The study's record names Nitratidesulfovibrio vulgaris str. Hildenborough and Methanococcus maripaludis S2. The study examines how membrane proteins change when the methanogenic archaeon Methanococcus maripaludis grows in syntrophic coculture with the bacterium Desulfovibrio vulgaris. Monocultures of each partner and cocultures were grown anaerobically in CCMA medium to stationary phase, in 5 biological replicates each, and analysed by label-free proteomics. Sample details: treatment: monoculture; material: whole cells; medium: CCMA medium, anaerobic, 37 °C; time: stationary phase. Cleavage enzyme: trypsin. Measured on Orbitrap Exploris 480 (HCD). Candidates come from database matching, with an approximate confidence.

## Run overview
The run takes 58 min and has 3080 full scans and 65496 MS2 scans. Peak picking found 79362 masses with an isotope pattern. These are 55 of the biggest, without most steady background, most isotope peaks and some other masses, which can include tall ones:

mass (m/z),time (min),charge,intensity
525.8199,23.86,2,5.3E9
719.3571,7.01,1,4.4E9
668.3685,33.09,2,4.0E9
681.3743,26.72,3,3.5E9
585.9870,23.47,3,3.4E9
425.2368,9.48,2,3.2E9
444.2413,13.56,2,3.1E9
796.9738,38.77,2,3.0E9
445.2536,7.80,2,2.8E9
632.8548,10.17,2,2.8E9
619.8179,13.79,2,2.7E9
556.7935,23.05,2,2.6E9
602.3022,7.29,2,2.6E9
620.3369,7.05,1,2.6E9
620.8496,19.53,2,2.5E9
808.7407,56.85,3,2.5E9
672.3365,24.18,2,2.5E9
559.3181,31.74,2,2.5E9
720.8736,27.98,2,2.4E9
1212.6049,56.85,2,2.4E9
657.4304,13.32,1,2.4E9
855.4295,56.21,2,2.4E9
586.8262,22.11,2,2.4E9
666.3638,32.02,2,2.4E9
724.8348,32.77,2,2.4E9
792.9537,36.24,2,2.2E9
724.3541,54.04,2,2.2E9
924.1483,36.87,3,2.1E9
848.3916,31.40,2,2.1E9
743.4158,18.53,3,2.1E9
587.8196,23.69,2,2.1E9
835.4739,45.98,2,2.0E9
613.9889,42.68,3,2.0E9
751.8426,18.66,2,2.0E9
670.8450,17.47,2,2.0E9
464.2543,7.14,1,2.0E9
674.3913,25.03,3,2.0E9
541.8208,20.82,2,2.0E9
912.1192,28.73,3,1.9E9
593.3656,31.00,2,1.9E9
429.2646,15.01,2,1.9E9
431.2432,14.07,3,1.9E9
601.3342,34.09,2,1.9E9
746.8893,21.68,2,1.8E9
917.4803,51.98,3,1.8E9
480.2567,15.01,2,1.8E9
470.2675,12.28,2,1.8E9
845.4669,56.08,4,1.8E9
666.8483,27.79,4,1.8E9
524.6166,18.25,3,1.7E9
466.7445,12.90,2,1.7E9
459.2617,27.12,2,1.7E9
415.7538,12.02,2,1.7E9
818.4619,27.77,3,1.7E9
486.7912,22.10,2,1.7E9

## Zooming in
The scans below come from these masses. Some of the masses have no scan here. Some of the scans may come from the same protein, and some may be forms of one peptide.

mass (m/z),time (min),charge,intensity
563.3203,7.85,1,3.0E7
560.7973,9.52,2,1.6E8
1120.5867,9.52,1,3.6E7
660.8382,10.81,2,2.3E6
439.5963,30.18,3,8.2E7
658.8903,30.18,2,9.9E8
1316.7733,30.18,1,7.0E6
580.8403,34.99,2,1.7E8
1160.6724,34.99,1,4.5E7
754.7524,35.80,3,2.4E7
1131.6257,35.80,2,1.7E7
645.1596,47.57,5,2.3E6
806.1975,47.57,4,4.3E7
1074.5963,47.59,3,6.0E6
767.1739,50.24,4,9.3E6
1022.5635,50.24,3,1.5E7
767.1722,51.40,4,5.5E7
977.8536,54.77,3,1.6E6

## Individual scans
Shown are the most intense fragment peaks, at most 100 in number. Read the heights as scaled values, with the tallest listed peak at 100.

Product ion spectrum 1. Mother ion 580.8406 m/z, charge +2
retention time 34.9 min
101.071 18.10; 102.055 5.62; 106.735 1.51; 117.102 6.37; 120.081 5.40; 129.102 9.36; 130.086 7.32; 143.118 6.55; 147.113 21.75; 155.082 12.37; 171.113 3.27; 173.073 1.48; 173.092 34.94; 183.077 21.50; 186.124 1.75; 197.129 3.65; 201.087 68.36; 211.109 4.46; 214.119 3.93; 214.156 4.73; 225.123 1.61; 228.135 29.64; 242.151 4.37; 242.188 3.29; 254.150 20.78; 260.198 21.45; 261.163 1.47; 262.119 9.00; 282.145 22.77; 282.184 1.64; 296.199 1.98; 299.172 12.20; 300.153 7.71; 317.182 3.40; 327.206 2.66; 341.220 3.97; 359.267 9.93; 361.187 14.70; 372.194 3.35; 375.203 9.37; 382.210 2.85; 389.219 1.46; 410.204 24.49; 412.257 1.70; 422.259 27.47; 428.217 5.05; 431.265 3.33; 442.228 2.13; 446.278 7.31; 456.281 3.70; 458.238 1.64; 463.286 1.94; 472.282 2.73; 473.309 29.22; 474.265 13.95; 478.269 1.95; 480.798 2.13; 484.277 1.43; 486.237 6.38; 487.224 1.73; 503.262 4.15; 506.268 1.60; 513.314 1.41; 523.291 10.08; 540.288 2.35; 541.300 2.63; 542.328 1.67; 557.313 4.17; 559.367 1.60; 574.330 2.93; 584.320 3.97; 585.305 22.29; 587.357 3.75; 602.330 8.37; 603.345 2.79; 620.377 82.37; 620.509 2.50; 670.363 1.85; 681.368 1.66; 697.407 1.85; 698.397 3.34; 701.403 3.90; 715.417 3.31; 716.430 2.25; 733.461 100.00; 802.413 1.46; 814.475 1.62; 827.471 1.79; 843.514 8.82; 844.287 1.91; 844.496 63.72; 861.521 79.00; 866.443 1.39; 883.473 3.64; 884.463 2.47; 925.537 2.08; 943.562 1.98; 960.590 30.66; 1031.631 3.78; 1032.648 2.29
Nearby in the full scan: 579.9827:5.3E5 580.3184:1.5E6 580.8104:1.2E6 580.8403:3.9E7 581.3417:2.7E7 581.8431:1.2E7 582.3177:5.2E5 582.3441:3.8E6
Rank 1: EAVQLFNVLK
Probability: 0.99
From: Small ribosomal subunit protein uS4 (rps4, Q6LXN0)
Matched peaks: 101.07 = immonium Q, 102.06 = a1, 120.08 = immonium F, 129.10 = y1-H2O, 130.09 = y1-NH3, 143.12 = int AV-CO, 147.11 = y1, 171.11 = int AV, 173.09 = a2, 183.08 = b2-H2O, 186.12 = int NV-CO, 201.09 = b2, 214.12 = int NV, 214.16 = int QL-CO, 228.14 = int VQ, 242.15 = int QL, 242.19 = y2-H2O, 260.20 = y2, 261.16 = int LF, 262.12 = int FN, 282.15 = b3-H2O, 299.17 = int AVQ, 300.15 = b3, 327.21 = int NVL, 341.22 = int VQL, 359.27 = y3, 361.19 = int FNV, 375.20 = int LFN, 389.22 = int QLF, 410.20 = b4-H2O, 412.26 = int AVQL, 428.22 = b4, 431.27 = y7 2+, 456.28 = y4-NH3, 472.28 = y8-NH3 2+, 473.31 = y4, 480.80 = y8 2+, 503.26 = int QLFN, 523.29 = b5-H2O, 541.30 = b5, 603.35 = y5-NH3, 620.38 = y5, 670.36 = b6-H2O, 716.43 = y6-NH3, 733.46 = y6, 802.41 = b7, 844.50 = y7-NH3, 861.52 = y7, 883.47 = b8-H2O, 943.56 = y8-NH3, 960.59 = y8, 1031.63 = y9

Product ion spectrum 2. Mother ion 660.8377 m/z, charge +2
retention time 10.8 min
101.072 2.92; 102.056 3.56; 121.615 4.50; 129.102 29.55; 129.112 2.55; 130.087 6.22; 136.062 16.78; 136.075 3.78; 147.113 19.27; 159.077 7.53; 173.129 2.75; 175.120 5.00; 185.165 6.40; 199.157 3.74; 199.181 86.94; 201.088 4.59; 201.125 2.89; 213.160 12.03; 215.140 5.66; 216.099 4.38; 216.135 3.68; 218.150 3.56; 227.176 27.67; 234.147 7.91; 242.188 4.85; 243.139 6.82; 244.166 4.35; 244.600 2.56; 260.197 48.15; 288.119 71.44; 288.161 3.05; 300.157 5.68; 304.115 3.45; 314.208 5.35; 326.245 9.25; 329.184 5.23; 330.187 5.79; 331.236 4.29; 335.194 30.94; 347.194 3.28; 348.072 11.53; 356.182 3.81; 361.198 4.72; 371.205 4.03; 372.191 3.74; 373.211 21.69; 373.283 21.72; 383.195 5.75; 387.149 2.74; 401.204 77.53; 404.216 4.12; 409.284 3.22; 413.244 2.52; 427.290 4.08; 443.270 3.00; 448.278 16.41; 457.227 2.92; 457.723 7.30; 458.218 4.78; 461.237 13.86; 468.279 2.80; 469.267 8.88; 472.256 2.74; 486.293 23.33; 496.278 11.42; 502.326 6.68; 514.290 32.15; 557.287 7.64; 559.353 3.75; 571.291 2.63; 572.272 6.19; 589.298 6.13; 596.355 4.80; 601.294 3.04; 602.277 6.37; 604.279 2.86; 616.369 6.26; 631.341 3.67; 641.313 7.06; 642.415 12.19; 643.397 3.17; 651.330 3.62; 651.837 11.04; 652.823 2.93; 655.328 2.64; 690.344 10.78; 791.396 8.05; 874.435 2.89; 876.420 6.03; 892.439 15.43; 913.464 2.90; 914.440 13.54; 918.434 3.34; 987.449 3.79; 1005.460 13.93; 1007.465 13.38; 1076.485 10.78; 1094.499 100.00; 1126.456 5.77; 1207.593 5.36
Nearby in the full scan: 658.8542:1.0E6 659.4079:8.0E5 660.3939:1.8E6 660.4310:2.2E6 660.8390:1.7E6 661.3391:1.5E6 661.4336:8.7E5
Rank 1: LISDTTTQGGKEA
Probability: 0.99
From: Small ribosomal subunit protein uS4 (rps4, Q6LXN0)
Matched peaks: 101.07 = immonium Q, 102.06 = immonium E, 199.18 = a2, 201.09 = y2-H2O, 227.18 = b2, 304.12 = int SDT, 314.21 = b3, 329.18 = y3-H2O, 347.19 = y3, 371.21 = int QGGK, 372.19 = int GGKE, 404.22 = y4, 461.24 = y5, 571.29 = y6-H2O, 572.27 = y6-NH3, 589.30 = y6, 631.34 = b6, 651.84 = prec-H2O 2+, 690.34 = y7, 791.40 = y8, 874.44 = y9-H2O, 892.44 = y9, 1007.47 = y10, 1076.49 = y11-H2O, 1094.50 = y11, 1207.59 = y12

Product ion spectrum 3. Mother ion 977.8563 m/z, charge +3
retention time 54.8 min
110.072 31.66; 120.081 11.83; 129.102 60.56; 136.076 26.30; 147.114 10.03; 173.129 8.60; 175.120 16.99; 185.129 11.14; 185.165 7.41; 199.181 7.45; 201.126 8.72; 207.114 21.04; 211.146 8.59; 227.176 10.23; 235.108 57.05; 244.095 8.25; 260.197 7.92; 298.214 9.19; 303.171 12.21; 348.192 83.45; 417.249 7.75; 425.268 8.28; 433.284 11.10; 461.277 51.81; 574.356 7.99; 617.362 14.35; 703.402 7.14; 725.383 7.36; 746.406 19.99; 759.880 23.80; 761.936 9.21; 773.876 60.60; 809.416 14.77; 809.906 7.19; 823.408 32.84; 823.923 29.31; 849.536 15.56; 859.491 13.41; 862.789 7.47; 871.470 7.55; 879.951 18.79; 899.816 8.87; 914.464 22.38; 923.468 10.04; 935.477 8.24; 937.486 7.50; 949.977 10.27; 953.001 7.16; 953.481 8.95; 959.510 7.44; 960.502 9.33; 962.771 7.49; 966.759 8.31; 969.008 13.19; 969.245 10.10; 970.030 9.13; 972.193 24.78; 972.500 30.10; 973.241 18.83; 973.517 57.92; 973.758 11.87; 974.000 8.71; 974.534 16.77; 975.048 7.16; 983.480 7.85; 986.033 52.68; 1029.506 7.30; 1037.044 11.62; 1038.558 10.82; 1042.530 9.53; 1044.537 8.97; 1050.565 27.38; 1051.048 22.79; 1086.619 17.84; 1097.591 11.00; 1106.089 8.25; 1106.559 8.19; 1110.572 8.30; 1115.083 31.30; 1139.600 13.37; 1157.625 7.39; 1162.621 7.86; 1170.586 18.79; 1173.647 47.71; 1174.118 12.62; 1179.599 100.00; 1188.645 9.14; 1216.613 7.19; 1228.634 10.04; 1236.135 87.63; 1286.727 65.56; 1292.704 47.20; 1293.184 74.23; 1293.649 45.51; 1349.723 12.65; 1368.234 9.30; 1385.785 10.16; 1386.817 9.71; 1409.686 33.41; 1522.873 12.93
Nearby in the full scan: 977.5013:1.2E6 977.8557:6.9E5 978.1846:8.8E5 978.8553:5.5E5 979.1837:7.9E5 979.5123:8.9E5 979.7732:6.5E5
Rank 1: YAILIEEEPTLDHVLSLNIESILER with a sodium ion in place of a proton (+21.982 Da) (unlocalised)
Probability: 0.90
From: Small ribosomal subunit protein uS4 (rps4, Q6LXN0)
Matched peaks: 110.07 = immonium H, 136.08 = immonium Y, 173.13 = int LS-CO, 175.12 = y1, 185.13 = int AI, 199.18 = int IL-CO, 201.13 = int LS, 207.11 = a2, 227.18 = int IL, 235.11 = b2, 298.21 = int AIL, 348.19 = b3, 417.25 = y3, 433.28 = a4, 461.28 = b4, 574.36 = b5, 617.36 = y5, 703.40 = b6, 746.41 = y6, 761.94 = y13 2+, 773.88 = b13 2+, 823.41 = b14 2+, 859.49 = y7, 879.95 = b15 2+, 899.82 = y23 3+, 914.46 = b16-H2O 2+, 923.47 = b16 2+, 973.52 = y8, 986.03 = y17 2+, 1037.04 = b18 2+, 1050.57 = y18 2+, 1086.62 = y9, 1106.56 = y19-NH3 2+, 1115.08 = y19 2+, 1170.59 = y20-H2O 2+, 1173.65 = y10, 1179.60 = y20 2+, 1236.14 = y21 2+, 1286.73 = y11, 1385.79 = y12, 1409.69 = b12, 1522.87 = y13

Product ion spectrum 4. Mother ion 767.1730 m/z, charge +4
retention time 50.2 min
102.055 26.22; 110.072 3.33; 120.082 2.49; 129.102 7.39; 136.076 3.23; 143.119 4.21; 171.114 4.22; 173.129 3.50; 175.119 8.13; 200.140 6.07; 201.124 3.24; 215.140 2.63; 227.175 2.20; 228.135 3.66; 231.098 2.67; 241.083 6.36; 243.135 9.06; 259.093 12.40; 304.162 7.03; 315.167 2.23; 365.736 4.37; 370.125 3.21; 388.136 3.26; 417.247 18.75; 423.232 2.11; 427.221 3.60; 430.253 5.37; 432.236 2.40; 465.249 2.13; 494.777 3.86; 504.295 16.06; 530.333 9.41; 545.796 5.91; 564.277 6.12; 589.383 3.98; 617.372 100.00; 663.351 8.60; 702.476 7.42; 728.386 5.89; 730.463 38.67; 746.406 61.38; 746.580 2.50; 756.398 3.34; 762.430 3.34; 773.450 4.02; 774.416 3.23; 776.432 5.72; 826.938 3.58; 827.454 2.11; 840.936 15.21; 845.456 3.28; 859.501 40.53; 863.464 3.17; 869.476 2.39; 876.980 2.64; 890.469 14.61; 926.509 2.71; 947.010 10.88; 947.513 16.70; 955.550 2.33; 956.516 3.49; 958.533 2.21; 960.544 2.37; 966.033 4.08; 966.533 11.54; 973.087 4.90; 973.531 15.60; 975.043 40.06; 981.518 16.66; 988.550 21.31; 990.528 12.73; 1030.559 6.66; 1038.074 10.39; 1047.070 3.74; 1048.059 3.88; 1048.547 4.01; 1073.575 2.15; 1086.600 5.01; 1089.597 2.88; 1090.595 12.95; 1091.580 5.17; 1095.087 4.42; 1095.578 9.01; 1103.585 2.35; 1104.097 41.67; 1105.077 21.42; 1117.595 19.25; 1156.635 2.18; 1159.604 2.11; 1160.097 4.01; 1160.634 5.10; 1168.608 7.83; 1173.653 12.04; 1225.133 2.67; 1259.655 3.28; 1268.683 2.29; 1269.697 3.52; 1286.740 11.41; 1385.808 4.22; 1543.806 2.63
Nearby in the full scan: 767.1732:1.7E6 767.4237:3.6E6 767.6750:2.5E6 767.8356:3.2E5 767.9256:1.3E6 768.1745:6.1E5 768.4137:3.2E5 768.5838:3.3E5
Against scan 3, the neutral mass is about 134.12 Da heavier. Shared peaks include that scan's y1, y3, y6, y8, y10, y11 and y12. Moved by the same mass, divided by the ion's charge: that scan's b12 to 1543.81 (b13 here), b13 2+ to 840.94 (b14 2+ here), b14 2+ to 890.47 (b15 2+ here), b15 2+ to 947.01 (b16 2+ here), b16 2+ to 990.53 (b17 2+ here).
Rank 1: RYAILIEEEPTLDHVLSLNIESILER
Probability: 0.99
From: Small ribosomal subunit protein uS4 (rps4, Q6LXN0)
Matched peaks: 102.06 = immonium E, 110.07 = immonium H, 136.08 = immonium Y, 173.13 = int LS-CO, 175.12 = y1, 200.14 = int LN-CO, 201.12 = int LS, 215.14 = int TL, 227.18 = int IL, 228.14 = int LN, 231.10 = int EE-CO, 241.08 = int EE-H2O, 243.14 = int IE, 259.09 = int EE, 304.16 = y2, 315.17 = int SLN, 365.74 = b6 2+, 370.13 = int EEE-H2O, 388.14 = int EEE, 417.25 = y3, 427.22 = int PTLD, 430.25 = b7 2+, 465.25 = int LDHV, 494.78 = b8 2+, 504.30 = b4, 530.33 = y4, 564.28 = int PTLDH, 589.38 = a5, 617.37 = b5, 663.35 = int PTLDHV, 728.39 = y6-H2O, 730.46 = b6, 746.41 = y6, 840.94 = b14 2+, 859.50 = b7, 890.47 = b15 2+, 926.51 = y16 2+, 947.01 = b16 2+, 947.51 = b16 2+ iso1, 956.52 = y8-NH3, 966.03 = y17-H2O 2+, 966.53 = y17-NH3 2+, 973.53 = y8, 975.04 = y17 2+, 981.52 = b17-H2O 2+, 988.55 = b8, 990.53 = b17 2+, 1030.56 = y18-H2O 2+, 1038.07 = b18-H2O 2+, 1047.07 = b18 2+, 1089.60 = a9, 1095.09 = b19-H2O 2+, 1095.58 = b19-NH3 2+, 1104.10 = b19 2+, 1117.60 = b9, 1156.64 = y10-NH3, 1159.60 = y20-H2O 2+, 1160.10 = y20-NH3 2+, 1160.63 = b20 2+, 1168.61 = y20 2+, 1173.65 = y10, 1259.66 = b22-H2O 2+, 1268.68 = b22 2+, 1269.70 = y11-NH3, 1286.74 = y11, 1385.81 = y12, 1543.81 = b13

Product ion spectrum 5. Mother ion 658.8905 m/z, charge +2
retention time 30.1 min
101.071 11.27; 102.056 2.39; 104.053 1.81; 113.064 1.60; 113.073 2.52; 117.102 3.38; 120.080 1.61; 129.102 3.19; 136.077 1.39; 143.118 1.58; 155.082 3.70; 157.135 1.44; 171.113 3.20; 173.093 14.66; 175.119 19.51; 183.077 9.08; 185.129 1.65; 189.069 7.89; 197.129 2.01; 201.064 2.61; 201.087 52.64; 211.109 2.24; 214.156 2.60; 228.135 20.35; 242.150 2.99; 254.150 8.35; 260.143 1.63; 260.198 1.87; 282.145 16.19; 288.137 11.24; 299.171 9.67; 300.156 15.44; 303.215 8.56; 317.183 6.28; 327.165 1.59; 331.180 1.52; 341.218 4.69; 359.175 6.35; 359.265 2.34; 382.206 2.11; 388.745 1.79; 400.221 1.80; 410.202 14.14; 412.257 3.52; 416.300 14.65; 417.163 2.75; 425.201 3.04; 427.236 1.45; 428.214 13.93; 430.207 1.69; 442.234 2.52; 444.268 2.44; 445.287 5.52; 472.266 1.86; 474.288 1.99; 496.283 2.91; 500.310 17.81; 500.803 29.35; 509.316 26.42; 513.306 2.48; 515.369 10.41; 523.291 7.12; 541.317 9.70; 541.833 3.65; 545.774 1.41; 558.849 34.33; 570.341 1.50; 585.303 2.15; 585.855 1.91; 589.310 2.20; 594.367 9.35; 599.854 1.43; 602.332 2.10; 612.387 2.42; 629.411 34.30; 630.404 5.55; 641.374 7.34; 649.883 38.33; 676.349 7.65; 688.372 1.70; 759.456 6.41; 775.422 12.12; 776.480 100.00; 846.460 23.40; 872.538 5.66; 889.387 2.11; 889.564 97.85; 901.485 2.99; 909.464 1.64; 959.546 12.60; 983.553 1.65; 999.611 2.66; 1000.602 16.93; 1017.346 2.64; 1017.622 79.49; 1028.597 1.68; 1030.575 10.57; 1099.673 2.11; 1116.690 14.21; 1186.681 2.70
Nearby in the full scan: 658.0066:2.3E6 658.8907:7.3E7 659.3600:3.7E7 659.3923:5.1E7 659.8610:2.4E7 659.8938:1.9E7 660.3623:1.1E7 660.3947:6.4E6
Relative to scan 1, this peptide measures about 156.10 Da heavier. Recurring here: that scan's b2, b3 and b4. Shifted by that mass: scan 1's y1 to 303.22 (y2 here), y2 to 416.30 (y3 here), y3 to 515.37 (y4 here), y4 to 629.41 (y5 here), y5 to 776.48 (y6 here).
Rank 1: EAVQLFNVLKR
Probability: 0.99
From: Small ribosomal subunit protein uS4 (rps4, Q6LXN0)
Matched peaks: 101.07 = immonium Q, 102.06 = a1, 120.08 = immonium F, 143.12 = int AV-CO, 171.11 = int AV, 173.09 = a2, 175.12 = y1, 183.08 = b2-H2O, 201.09 = b2, 214.16 = int QL-CO, 228.14 = int VQ, 242.15 = int QL, 282.15 = b3-H2O, 299.17 = int AVQ, 300.16 = b3, 303.22 = y2, 341.22 = int VQL, 388.75 = y6 2+, 400.22 = a4, 410.20 = b4-H2O, 412.26 = int AVQL, 416.30 = y3, 428.21 = b4, 445.29 = y7 2+, 500.80 = y8-NH3 2+, 509.32 = y8 2+, 515.37 = y4, 523.29 = b5-H2O, 558.85 = y9 2+, 585.86 = y10-NH3 2+, 594.37 = y10 2+, 612.39 = y5-NH3, 629.41 = y5, 649.88 = prec-H2O 2+, 688.37 = b6, 759.46 = y6-NH3, 776.48 = y6, 872.54 = y7-NH3, 889.56 = y7, 901.49 = b8, 1000.60 = y8-NH3, 1017.62 = y8, 1099.67 = y9-NH3, 1116.69 = y9

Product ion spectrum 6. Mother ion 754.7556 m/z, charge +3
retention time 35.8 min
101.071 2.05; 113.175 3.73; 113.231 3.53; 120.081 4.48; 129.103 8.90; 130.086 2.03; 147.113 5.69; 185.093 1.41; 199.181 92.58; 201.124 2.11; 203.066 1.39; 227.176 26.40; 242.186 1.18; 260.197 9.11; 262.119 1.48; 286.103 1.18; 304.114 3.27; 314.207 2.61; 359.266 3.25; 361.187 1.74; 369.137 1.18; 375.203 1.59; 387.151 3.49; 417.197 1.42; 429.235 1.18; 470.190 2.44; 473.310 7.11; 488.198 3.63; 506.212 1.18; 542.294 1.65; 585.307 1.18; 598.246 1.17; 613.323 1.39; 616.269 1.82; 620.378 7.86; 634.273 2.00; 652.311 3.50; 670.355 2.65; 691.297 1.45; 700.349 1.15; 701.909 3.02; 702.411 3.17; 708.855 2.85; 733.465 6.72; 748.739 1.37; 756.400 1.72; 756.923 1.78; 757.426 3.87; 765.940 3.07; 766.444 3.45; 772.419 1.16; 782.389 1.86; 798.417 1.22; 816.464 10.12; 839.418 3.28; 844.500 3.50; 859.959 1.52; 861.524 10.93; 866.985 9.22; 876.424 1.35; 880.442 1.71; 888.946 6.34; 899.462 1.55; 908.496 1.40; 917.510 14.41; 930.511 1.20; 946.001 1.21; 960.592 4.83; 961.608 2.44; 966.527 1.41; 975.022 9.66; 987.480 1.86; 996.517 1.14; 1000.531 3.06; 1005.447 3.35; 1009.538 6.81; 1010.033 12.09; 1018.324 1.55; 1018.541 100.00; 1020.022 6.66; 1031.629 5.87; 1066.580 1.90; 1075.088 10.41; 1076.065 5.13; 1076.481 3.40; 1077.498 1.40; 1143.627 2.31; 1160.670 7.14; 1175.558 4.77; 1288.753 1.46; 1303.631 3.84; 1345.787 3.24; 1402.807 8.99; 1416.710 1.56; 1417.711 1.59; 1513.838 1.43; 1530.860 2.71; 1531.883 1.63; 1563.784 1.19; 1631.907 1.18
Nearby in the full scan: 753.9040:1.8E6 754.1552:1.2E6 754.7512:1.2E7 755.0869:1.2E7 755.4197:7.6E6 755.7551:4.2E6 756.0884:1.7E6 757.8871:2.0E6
Against scan 2, this peptide measures about 941.58 Da heavier. Shared peaks include that scan's b2 and b3. Shifted by that mass: that scan's y3 to 1288.75 (y11 here), y4 to 1345.79 (y12 here), y5 to 1402.81 (y13 here), y6 to 1530.86 (y14 here), y7 to 1631.91 (y15 here).
Rank 1: LISDTTTQGGKEAVQLFNVLK
Probability: 0.99
From: Small ribosomal subunit protein uS4 (rps4, Q6LXN0)
Matched peaks: 101.07 = immonium Q, 120.08 = immonium F, 129.10 = y1-H2O, 130.09 = y1-NH3, 147.11 = y1, 199.18 = a2, 201.12 = int IS, 203.07 = int SD, 227.18 = b2, 242.19 = y2-H2O, 260.20 = y2, 262.12 = int FN, 286.10 = int SDT-H2O, 304.11 = int SDT, 314.21 = b3, 359.27 = y3, 361.19 = int FNV, 375.20 = int LFN, 417.20 = int ISDT, 429.24 = b4, 473.31 = y4, 613.32 = b6-H2O, 620.38 = y5, 701.91 = y13 2+, 702.41 = y13 2+ iso1, 733.47 = y6, 757.43 = y14-NH3 2+, 765.94 = y14 2+, 766.44 = y14 2+ iso1, 816.46 = y15 2+, 844.50 = y7-NH3, 861.52 = y7, 866.99 = y16 2+, 908.50 = y17-H2O 2+, 917.51 = y17 2+, 960.59 = y8, 975.02 = y18 2+, 1009.54 = y19-H2O 2+, 1010.03 = y19-NH3 2+, 1018.54 = y19 2+, 1031.63 = y9, 1075.09 = y20 2+, 1160.67 = y10, 1288.75 = y11, 1345.79 = y12, 1402.81 = y13, 1513.84 = y14-NH3, 1530.86 = y14, 1631.91 = y15

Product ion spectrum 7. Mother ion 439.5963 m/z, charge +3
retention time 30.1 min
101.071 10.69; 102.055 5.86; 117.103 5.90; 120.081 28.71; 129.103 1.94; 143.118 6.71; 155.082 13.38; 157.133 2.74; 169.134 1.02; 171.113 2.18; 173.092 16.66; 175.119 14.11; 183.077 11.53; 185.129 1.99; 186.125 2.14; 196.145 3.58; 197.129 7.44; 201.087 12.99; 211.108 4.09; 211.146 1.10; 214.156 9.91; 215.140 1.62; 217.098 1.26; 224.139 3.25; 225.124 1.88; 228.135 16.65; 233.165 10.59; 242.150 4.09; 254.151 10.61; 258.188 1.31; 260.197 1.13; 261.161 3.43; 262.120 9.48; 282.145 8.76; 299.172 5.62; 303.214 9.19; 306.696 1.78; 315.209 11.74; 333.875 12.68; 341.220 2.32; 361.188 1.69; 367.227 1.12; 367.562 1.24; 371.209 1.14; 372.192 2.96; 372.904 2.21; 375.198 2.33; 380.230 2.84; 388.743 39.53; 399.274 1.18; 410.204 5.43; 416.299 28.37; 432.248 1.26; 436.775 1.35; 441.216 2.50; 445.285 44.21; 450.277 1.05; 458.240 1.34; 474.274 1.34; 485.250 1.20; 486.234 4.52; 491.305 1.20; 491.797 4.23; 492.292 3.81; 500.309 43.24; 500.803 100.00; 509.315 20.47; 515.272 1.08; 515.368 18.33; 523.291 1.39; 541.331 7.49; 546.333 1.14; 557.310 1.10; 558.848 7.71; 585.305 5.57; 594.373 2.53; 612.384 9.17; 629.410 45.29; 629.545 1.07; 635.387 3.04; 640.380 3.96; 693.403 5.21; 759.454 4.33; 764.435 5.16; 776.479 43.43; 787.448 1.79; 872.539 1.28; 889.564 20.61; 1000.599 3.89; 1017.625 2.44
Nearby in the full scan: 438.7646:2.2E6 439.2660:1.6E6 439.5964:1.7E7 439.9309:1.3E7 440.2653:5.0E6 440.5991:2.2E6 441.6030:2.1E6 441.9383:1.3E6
The same neutral mass as scan 5, in a different charge state and at about the same time. Recurring here: that scan's y6, y6 2+, y7, y7 2+, y8, y8 2+, y9 2+ and y10 2+.
Rank 1: EAVQLFNVLKR
Probability: 0.99
From: Small ribosomal subunit protein uS4 (rps4, Q6LXN0)
Matched peaks: 101.07 = immonium Q, 102.06 = a1, 120.08 = immonium F, 143.12 = int AV-CO, 171.11 = int AV, 173.09 = a2, 175.12 = y1, 183.08 = b2-H2O, 201.09 = b2, 214.16 = int QL-CO, 228.14 = int VQ, 233.17 = int LF-CO, 242.15 = int QL, 258.19 = y4 2+, 261.16 = int LF, 262.12 = int FN, 282.15 = b3-H2O, 299.17 = int AVQ, 303.21 = y2, 306.70 = y5-NH3 2+, 315.21 = y5 2+, 341.22 = int VQL, 361.19 = int FNV, 372.90 = y9 3+, 380.23 = y6-NH3 2+, 388.74 = y6 2+, 399.27 = y3-NH3, 410.20 = b4-H2O, 416.30 = y3, 436.78 = y7-NH3 2+, 445.29 = y7 2+, 474.27 = int LFNV, 500.80 = y8-NH3 2+, 509.32 = y8 2+, 515.37 = y4, 523.29 = b5-H2O, 558.85 = y9 2+, 594.37 = y10 2+, 612.38 = y5-NH3, 629.41 = y5, 759.45 = y6-NH3, 776.48 = y6, 872.54 = y7-NH3, 889.56 = y7, 1000.60 = y8-NH3, 1017.63 = y8

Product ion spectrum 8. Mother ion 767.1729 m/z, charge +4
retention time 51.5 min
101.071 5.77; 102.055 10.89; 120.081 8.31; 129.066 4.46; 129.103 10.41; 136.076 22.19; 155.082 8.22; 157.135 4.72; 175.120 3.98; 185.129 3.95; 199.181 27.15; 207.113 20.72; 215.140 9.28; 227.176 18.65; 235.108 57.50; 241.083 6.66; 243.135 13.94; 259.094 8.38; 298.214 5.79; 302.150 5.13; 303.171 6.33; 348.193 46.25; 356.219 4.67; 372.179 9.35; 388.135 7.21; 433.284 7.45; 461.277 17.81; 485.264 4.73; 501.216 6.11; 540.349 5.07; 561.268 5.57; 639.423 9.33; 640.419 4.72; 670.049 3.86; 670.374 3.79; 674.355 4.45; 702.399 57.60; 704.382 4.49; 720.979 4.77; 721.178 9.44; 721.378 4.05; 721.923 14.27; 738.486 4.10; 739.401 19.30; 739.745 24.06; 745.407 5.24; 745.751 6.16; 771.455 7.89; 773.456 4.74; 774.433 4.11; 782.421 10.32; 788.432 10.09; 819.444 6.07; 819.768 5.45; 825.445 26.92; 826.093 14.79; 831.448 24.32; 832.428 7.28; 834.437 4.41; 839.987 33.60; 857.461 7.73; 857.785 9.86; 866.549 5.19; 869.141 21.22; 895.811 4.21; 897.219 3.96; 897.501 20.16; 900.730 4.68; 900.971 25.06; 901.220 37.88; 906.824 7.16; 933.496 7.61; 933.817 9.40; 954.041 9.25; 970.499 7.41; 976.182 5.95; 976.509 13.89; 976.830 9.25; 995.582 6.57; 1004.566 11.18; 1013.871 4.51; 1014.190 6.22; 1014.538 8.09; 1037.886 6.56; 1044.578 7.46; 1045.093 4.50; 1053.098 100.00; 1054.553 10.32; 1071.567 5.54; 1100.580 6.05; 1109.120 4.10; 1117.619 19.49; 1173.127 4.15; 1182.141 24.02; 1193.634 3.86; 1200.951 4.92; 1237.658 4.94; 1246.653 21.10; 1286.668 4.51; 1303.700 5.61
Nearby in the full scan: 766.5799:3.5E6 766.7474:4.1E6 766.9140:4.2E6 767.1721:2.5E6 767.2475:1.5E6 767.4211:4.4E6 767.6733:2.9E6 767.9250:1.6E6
Compared with scan 3, the neutral mass is about 134.12 Da heavier. Shared peaks include scan 3's b2, b3, b4 and y1. Shifted by that mass, divided by the ion's charge: scan 3's y17 2+ to 1053.10 (y18 2+ here), y18 2+ to 1117.62 (y19 2+ here), y19 2+ to 1182.14 (y20 2+ here), y20 2+ to 1246.65 (y21 2+ here).
Rank 1: YAILIEEEPTLDHVLSLNIESILERR
Probability: 0.99
From: Small ribosomal subunit protein uS4 (rps4, Q6LXN0)
Matched peaks: 102.06 = immonium E, 136.08 = immonium Y, 157.14 = int AI-CO, 175.12 = y1, 185.13 = int AI, 199.18 = int IL-CO, 207.11 = a2, 215.14 = int TL, 227.18 = int IL, 235.11 = b2, 241.08 = int EE-H2O, 243.14 = int IE, 259.09 = int EE, 298.21 = int AIL, 348.19 = b3, 356.22 = int LIE, 372.18 = int IEE, 388.14 = int EEE, 433.28 = a4, 461.28 = b4, 485.26 = int LIEE, 670.05 = y17 3+, 702.40 = y18 3+, 721.92 = y12 2+, 745.41 = y19 3+, 771.46 = y13 2+, 773.46 = y6, 788.43 = y20 3+, 831.45 = y21 3+, 839.99 = y14 2+, 869.14 = y22 3+, 897.50 = y15 2+, 906.82 = y23 3+, 954.04 = y16 2+, 1004.57 = y17 2+, 1044.58 = y18-NH3 2+, 1053.10 = y18 2+, 1117.62 = y19 2+, 1173.13 = y20-H2O 2+, 1182.14 = y20 2+, 1237.66 = y21-H2O 2+, 1246.65 = y21 2+, 1303.70 = b23 2+

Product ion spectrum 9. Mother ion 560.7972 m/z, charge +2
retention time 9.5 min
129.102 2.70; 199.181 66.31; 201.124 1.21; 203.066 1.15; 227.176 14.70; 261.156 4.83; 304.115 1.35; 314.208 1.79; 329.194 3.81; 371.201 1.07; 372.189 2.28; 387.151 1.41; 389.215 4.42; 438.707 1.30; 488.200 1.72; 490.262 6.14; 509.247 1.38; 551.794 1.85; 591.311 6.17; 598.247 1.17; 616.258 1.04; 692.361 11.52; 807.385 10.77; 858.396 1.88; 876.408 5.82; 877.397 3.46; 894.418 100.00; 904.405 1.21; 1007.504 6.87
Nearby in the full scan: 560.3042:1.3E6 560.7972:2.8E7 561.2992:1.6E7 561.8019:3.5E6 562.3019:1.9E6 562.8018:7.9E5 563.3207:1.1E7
Against scan 2, the neutral mass is about 200.08 Da lighter. The peaks in common include that scan's b2 and b3. Shifted by that mass: scan 2's y5 to 261.16 (y3 here), y6 to 389.22 (y4 here), y7 to 490.26 (y5 here), y8 to 591.31 (y6 here), y9 to 692.36 (y7 here).
Rank 1: LISDTTTQGGK
Probability: 0.99
From: Small ribosomal subunit protein uS4 (rps4, Q6LXN0)
Matched peaks: 129.10 = y1-H2O, 199.18 = a2, 201.12 = int IS, 203.07 = int SD, 227.18 = b2, 261.16 = y3, 304.12 = int SDT, 314.21 = b3, 371.20 = y4-H2O, 372.19 = y4-NH3, 389.22 = y4, 438.71 = y9-H2O 2+, 490.26 = y5, 551.79 = prec-H2O 2+, 591.31 = y6, 692.36 = y7, 807.39 = y8, 876.41 = y9-H2O, 877.40 = y9-NH3, 894.42 = y9, 1007.50 = y10

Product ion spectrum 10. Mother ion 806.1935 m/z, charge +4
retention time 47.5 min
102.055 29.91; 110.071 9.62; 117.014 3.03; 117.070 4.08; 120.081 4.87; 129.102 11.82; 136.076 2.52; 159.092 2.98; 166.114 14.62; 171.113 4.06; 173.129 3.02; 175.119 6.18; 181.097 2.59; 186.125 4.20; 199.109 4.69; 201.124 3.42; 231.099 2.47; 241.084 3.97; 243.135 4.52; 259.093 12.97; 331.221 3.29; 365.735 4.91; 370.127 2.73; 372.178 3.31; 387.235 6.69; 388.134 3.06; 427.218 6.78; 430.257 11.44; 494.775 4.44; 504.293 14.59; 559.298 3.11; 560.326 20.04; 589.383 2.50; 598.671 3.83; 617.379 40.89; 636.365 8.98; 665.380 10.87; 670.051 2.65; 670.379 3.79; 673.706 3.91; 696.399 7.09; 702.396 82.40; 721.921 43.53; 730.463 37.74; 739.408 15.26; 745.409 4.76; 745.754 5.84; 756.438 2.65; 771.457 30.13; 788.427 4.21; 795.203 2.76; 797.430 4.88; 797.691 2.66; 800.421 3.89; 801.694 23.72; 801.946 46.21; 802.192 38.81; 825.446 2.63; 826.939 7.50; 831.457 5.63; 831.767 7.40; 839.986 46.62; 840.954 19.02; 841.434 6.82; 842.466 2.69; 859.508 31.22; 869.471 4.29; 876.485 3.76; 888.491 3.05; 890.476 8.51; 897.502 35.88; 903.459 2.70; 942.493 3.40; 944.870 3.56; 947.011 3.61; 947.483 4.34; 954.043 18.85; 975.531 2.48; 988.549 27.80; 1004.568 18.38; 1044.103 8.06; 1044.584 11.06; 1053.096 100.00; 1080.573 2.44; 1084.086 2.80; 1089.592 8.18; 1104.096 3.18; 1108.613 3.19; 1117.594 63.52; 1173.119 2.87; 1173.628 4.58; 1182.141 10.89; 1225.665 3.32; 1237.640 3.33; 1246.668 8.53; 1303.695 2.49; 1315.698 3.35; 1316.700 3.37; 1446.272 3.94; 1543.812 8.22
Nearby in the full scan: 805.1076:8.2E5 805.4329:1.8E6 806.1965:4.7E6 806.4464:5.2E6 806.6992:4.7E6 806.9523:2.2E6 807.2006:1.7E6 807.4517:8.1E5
Compared with scan 4, the neutral mass is about 156.08 Da heavier. Shared peaks include that scan's b8, b8 2+, b9, b13, b15 2+, b16 2+, b19 2+ and y1. Moved by the same mass, divided by the ion's charge: scan 4's y16 2+ to 1004.57 (y17 2+ here), y17 2+ to 1053.10 (y18 2+ here), y20 2+ to 1246.67 (y21 2+ here).
Rank 1: RYAILIEEEPTLDHVLSLNIESILERR
Probability: 0.99
From: Small ribosomal subunit protein uS4 (rps4, Q6LXN0)
Matched peaks: 102.06 = immonium E, 110.07 = immonium H, 136.08 = immonium Y, 166.11 = y2 2+, 171.11 = int PT-CO, 173.13 = int LS-CO, 175.12 = y1, 181.10 = int PT-H2O, 199.11 = int PT, 201.12 = int LS, 231.10 = int EE-CO, 241.08 = int EE-H2O, 243.14 = int IE, 259.09 = int EE, 331.22 = y2, 365.74 = b6 2+, 370.13 = int EEE-H2O, 372.18 = int IEE, 387.24 = y6 2+, 388.13 = int EEE, 427.22 = int PTLD, 430.26 = b7 2+, 494.78 = b8 2+, 504.29 = b4, 559.30 = b9 2+, 560.33 = y14 3+, 589.38 = a5, 598.67 = y15 3+, 617.38 = b5, 636.37 = y16 3+, 665.38 = y11 2+, 670.05 = y17 3+, 702.40 = y18 3+, 721.92 = y12 2+, 730.46 = b6, 745.41 = y19 3+, 756.44 = y6-NH3, 771.46 = y13 2+, 788.43 = y20 3+, 801.69 = prec-H2O 4+, 801.95 = prec-NH3 4+, 802.19 = prec-NH3 4+ iso1, 839.99 = y14 2+, 859.51 = b7, 888.49 = y15-H2O 2+, 890.48 = b15 2+, 897.50 = y15 2+, 947.01 = b16 2+, 954.04 = y16 2+, 988.55 = b8, 1004.57 = y17 2+, 1044.58 = y18-NH3 2+, 1053.10 = y18 2+, 1089.59 = a9, 1104.10 = b19 2+, 1108.61 = y19-H2O 2+, 1117.59 = b9, 1173.12 = y20-H2O 2+, 1173.63 = y20-NH3 2+, 1182.14 = y20 2+, 1237.64 = y21-H2O 2+, 1246.67 = y21 2+, 1315.70 = b11, 1316.70 = b23-NH3 2+, 1446.27 = b25 2+, 1543.81 = b13

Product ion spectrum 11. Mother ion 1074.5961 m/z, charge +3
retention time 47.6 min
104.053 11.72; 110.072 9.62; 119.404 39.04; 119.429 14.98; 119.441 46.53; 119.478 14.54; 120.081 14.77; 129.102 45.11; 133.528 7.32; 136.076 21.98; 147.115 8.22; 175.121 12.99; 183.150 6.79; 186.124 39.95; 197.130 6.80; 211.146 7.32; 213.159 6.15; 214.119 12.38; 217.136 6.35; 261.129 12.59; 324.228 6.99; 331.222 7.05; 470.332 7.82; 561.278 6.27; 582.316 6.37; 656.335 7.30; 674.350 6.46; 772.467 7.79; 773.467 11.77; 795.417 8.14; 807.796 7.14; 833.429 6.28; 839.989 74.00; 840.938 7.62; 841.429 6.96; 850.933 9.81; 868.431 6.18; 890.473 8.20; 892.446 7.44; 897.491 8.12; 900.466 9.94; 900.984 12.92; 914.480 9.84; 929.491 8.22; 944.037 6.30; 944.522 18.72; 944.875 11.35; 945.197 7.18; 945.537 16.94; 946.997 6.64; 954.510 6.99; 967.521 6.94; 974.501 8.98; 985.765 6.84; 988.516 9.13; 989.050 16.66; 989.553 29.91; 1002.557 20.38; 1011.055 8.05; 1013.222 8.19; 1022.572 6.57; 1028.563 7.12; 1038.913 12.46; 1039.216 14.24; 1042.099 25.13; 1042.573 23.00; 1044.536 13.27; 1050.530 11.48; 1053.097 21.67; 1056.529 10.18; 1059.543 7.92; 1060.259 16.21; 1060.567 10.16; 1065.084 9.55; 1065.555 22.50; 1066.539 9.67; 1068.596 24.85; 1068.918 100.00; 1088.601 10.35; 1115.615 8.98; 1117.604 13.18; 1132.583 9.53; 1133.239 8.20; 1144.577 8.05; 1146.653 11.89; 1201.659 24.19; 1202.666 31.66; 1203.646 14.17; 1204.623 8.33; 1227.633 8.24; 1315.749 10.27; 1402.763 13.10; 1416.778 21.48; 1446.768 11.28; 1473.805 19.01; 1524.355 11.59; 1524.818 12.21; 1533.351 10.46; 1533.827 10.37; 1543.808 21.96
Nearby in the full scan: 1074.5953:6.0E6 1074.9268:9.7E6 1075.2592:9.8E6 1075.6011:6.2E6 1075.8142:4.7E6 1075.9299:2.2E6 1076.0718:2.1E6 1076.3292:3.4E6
Same neutral mass as scan 10, at another charge and at about the same time. Shared peaks include scan 10's b9, b13, b15 2+, y1, y2, y14 2+ and y18 2+.
Rank 1: RYAILIEEEPTLDHVLSLNIESILERR
Probability: 0.90
From: Small ribosomal subunit protein uS4 (rps4, Q6LXN0)
Matched peaks: 110.07 = immonium H, 136.08 = immonium Y, 175.12 = y1, 331.22 = y2, 773.47 = y6, 839.99 = y14 2+, 840.94 = b14 2+, 890.47 = b15 2+, 944.52 = y24 3+, 945.54 = y16-NH3 2+, 1053.10 = y18 2+, 1068.60 = prec-H2O 3+, 1068.92 = prec-NH3 3+, 1117.60 = b9, 1524.82 = y26-NH3 2+, 1533.35 = y26 2+, 1543.81 = b13

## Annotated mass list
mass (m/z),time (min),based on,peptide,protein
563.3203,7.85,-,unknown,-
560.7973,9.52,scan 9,LISDTTTQGGK,rps4
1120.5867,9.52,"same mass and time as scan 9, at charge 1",LISDTTTQGGK,rps4
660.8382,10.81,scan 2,LISDTTTQGGKEA,rps4
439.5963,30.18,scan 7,EAVQLFNVLKR,rps4
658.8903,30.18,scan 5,EAVQLFNVLKR,rps4
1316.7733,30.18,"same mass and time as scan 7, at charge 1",EAVQLFNVLKR,rps4
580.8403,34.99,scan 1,EAVQLFNVLK,rps4
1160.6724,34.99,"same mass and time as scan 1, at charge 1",EAVQLFNVLK,rps4
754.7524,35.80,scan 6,LISDTTTQGGKEAVQLFNVLK,rps4
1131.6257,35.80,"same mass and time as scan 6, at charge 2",LISDTTTQGGKEAVQLFNVLK,rps4
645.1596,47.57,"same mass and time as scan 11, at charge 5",RYAILIEEEPTLDHVLSLNIESILERR,rps4
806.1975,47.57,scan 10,RYAILIEEEPTLDHVLSLNIESILERR,rps4
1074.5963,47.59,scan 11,RYAILIEEEPTLDHVLSLNIESILERR,rps4
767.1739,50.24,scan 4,RYAILIEEEPTLDHVLSLNIESILER,rps4
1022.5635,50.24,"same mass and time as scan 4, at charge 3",RYAILIEEEPTLDHVLSLNIESILER,rps4
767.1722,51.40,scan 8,YAILIEEEPTLDHVLSLNIESILERR,rps4
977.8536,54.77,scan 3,"YAILIEEEPTLDHVLSLNIESILER, carrying a sodium ion in place of a proton (+21.982 Da) at an undetermined site",rps4

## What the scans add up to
- Scans 1, 2, 3, 4, 5, 6, 7, 8, 9, 10 and 11: 9 peptides of Small ribosomal subunit protein uS4 (rps4, Q6LXN0). These scans cover residues 58-105 of its 178 residues.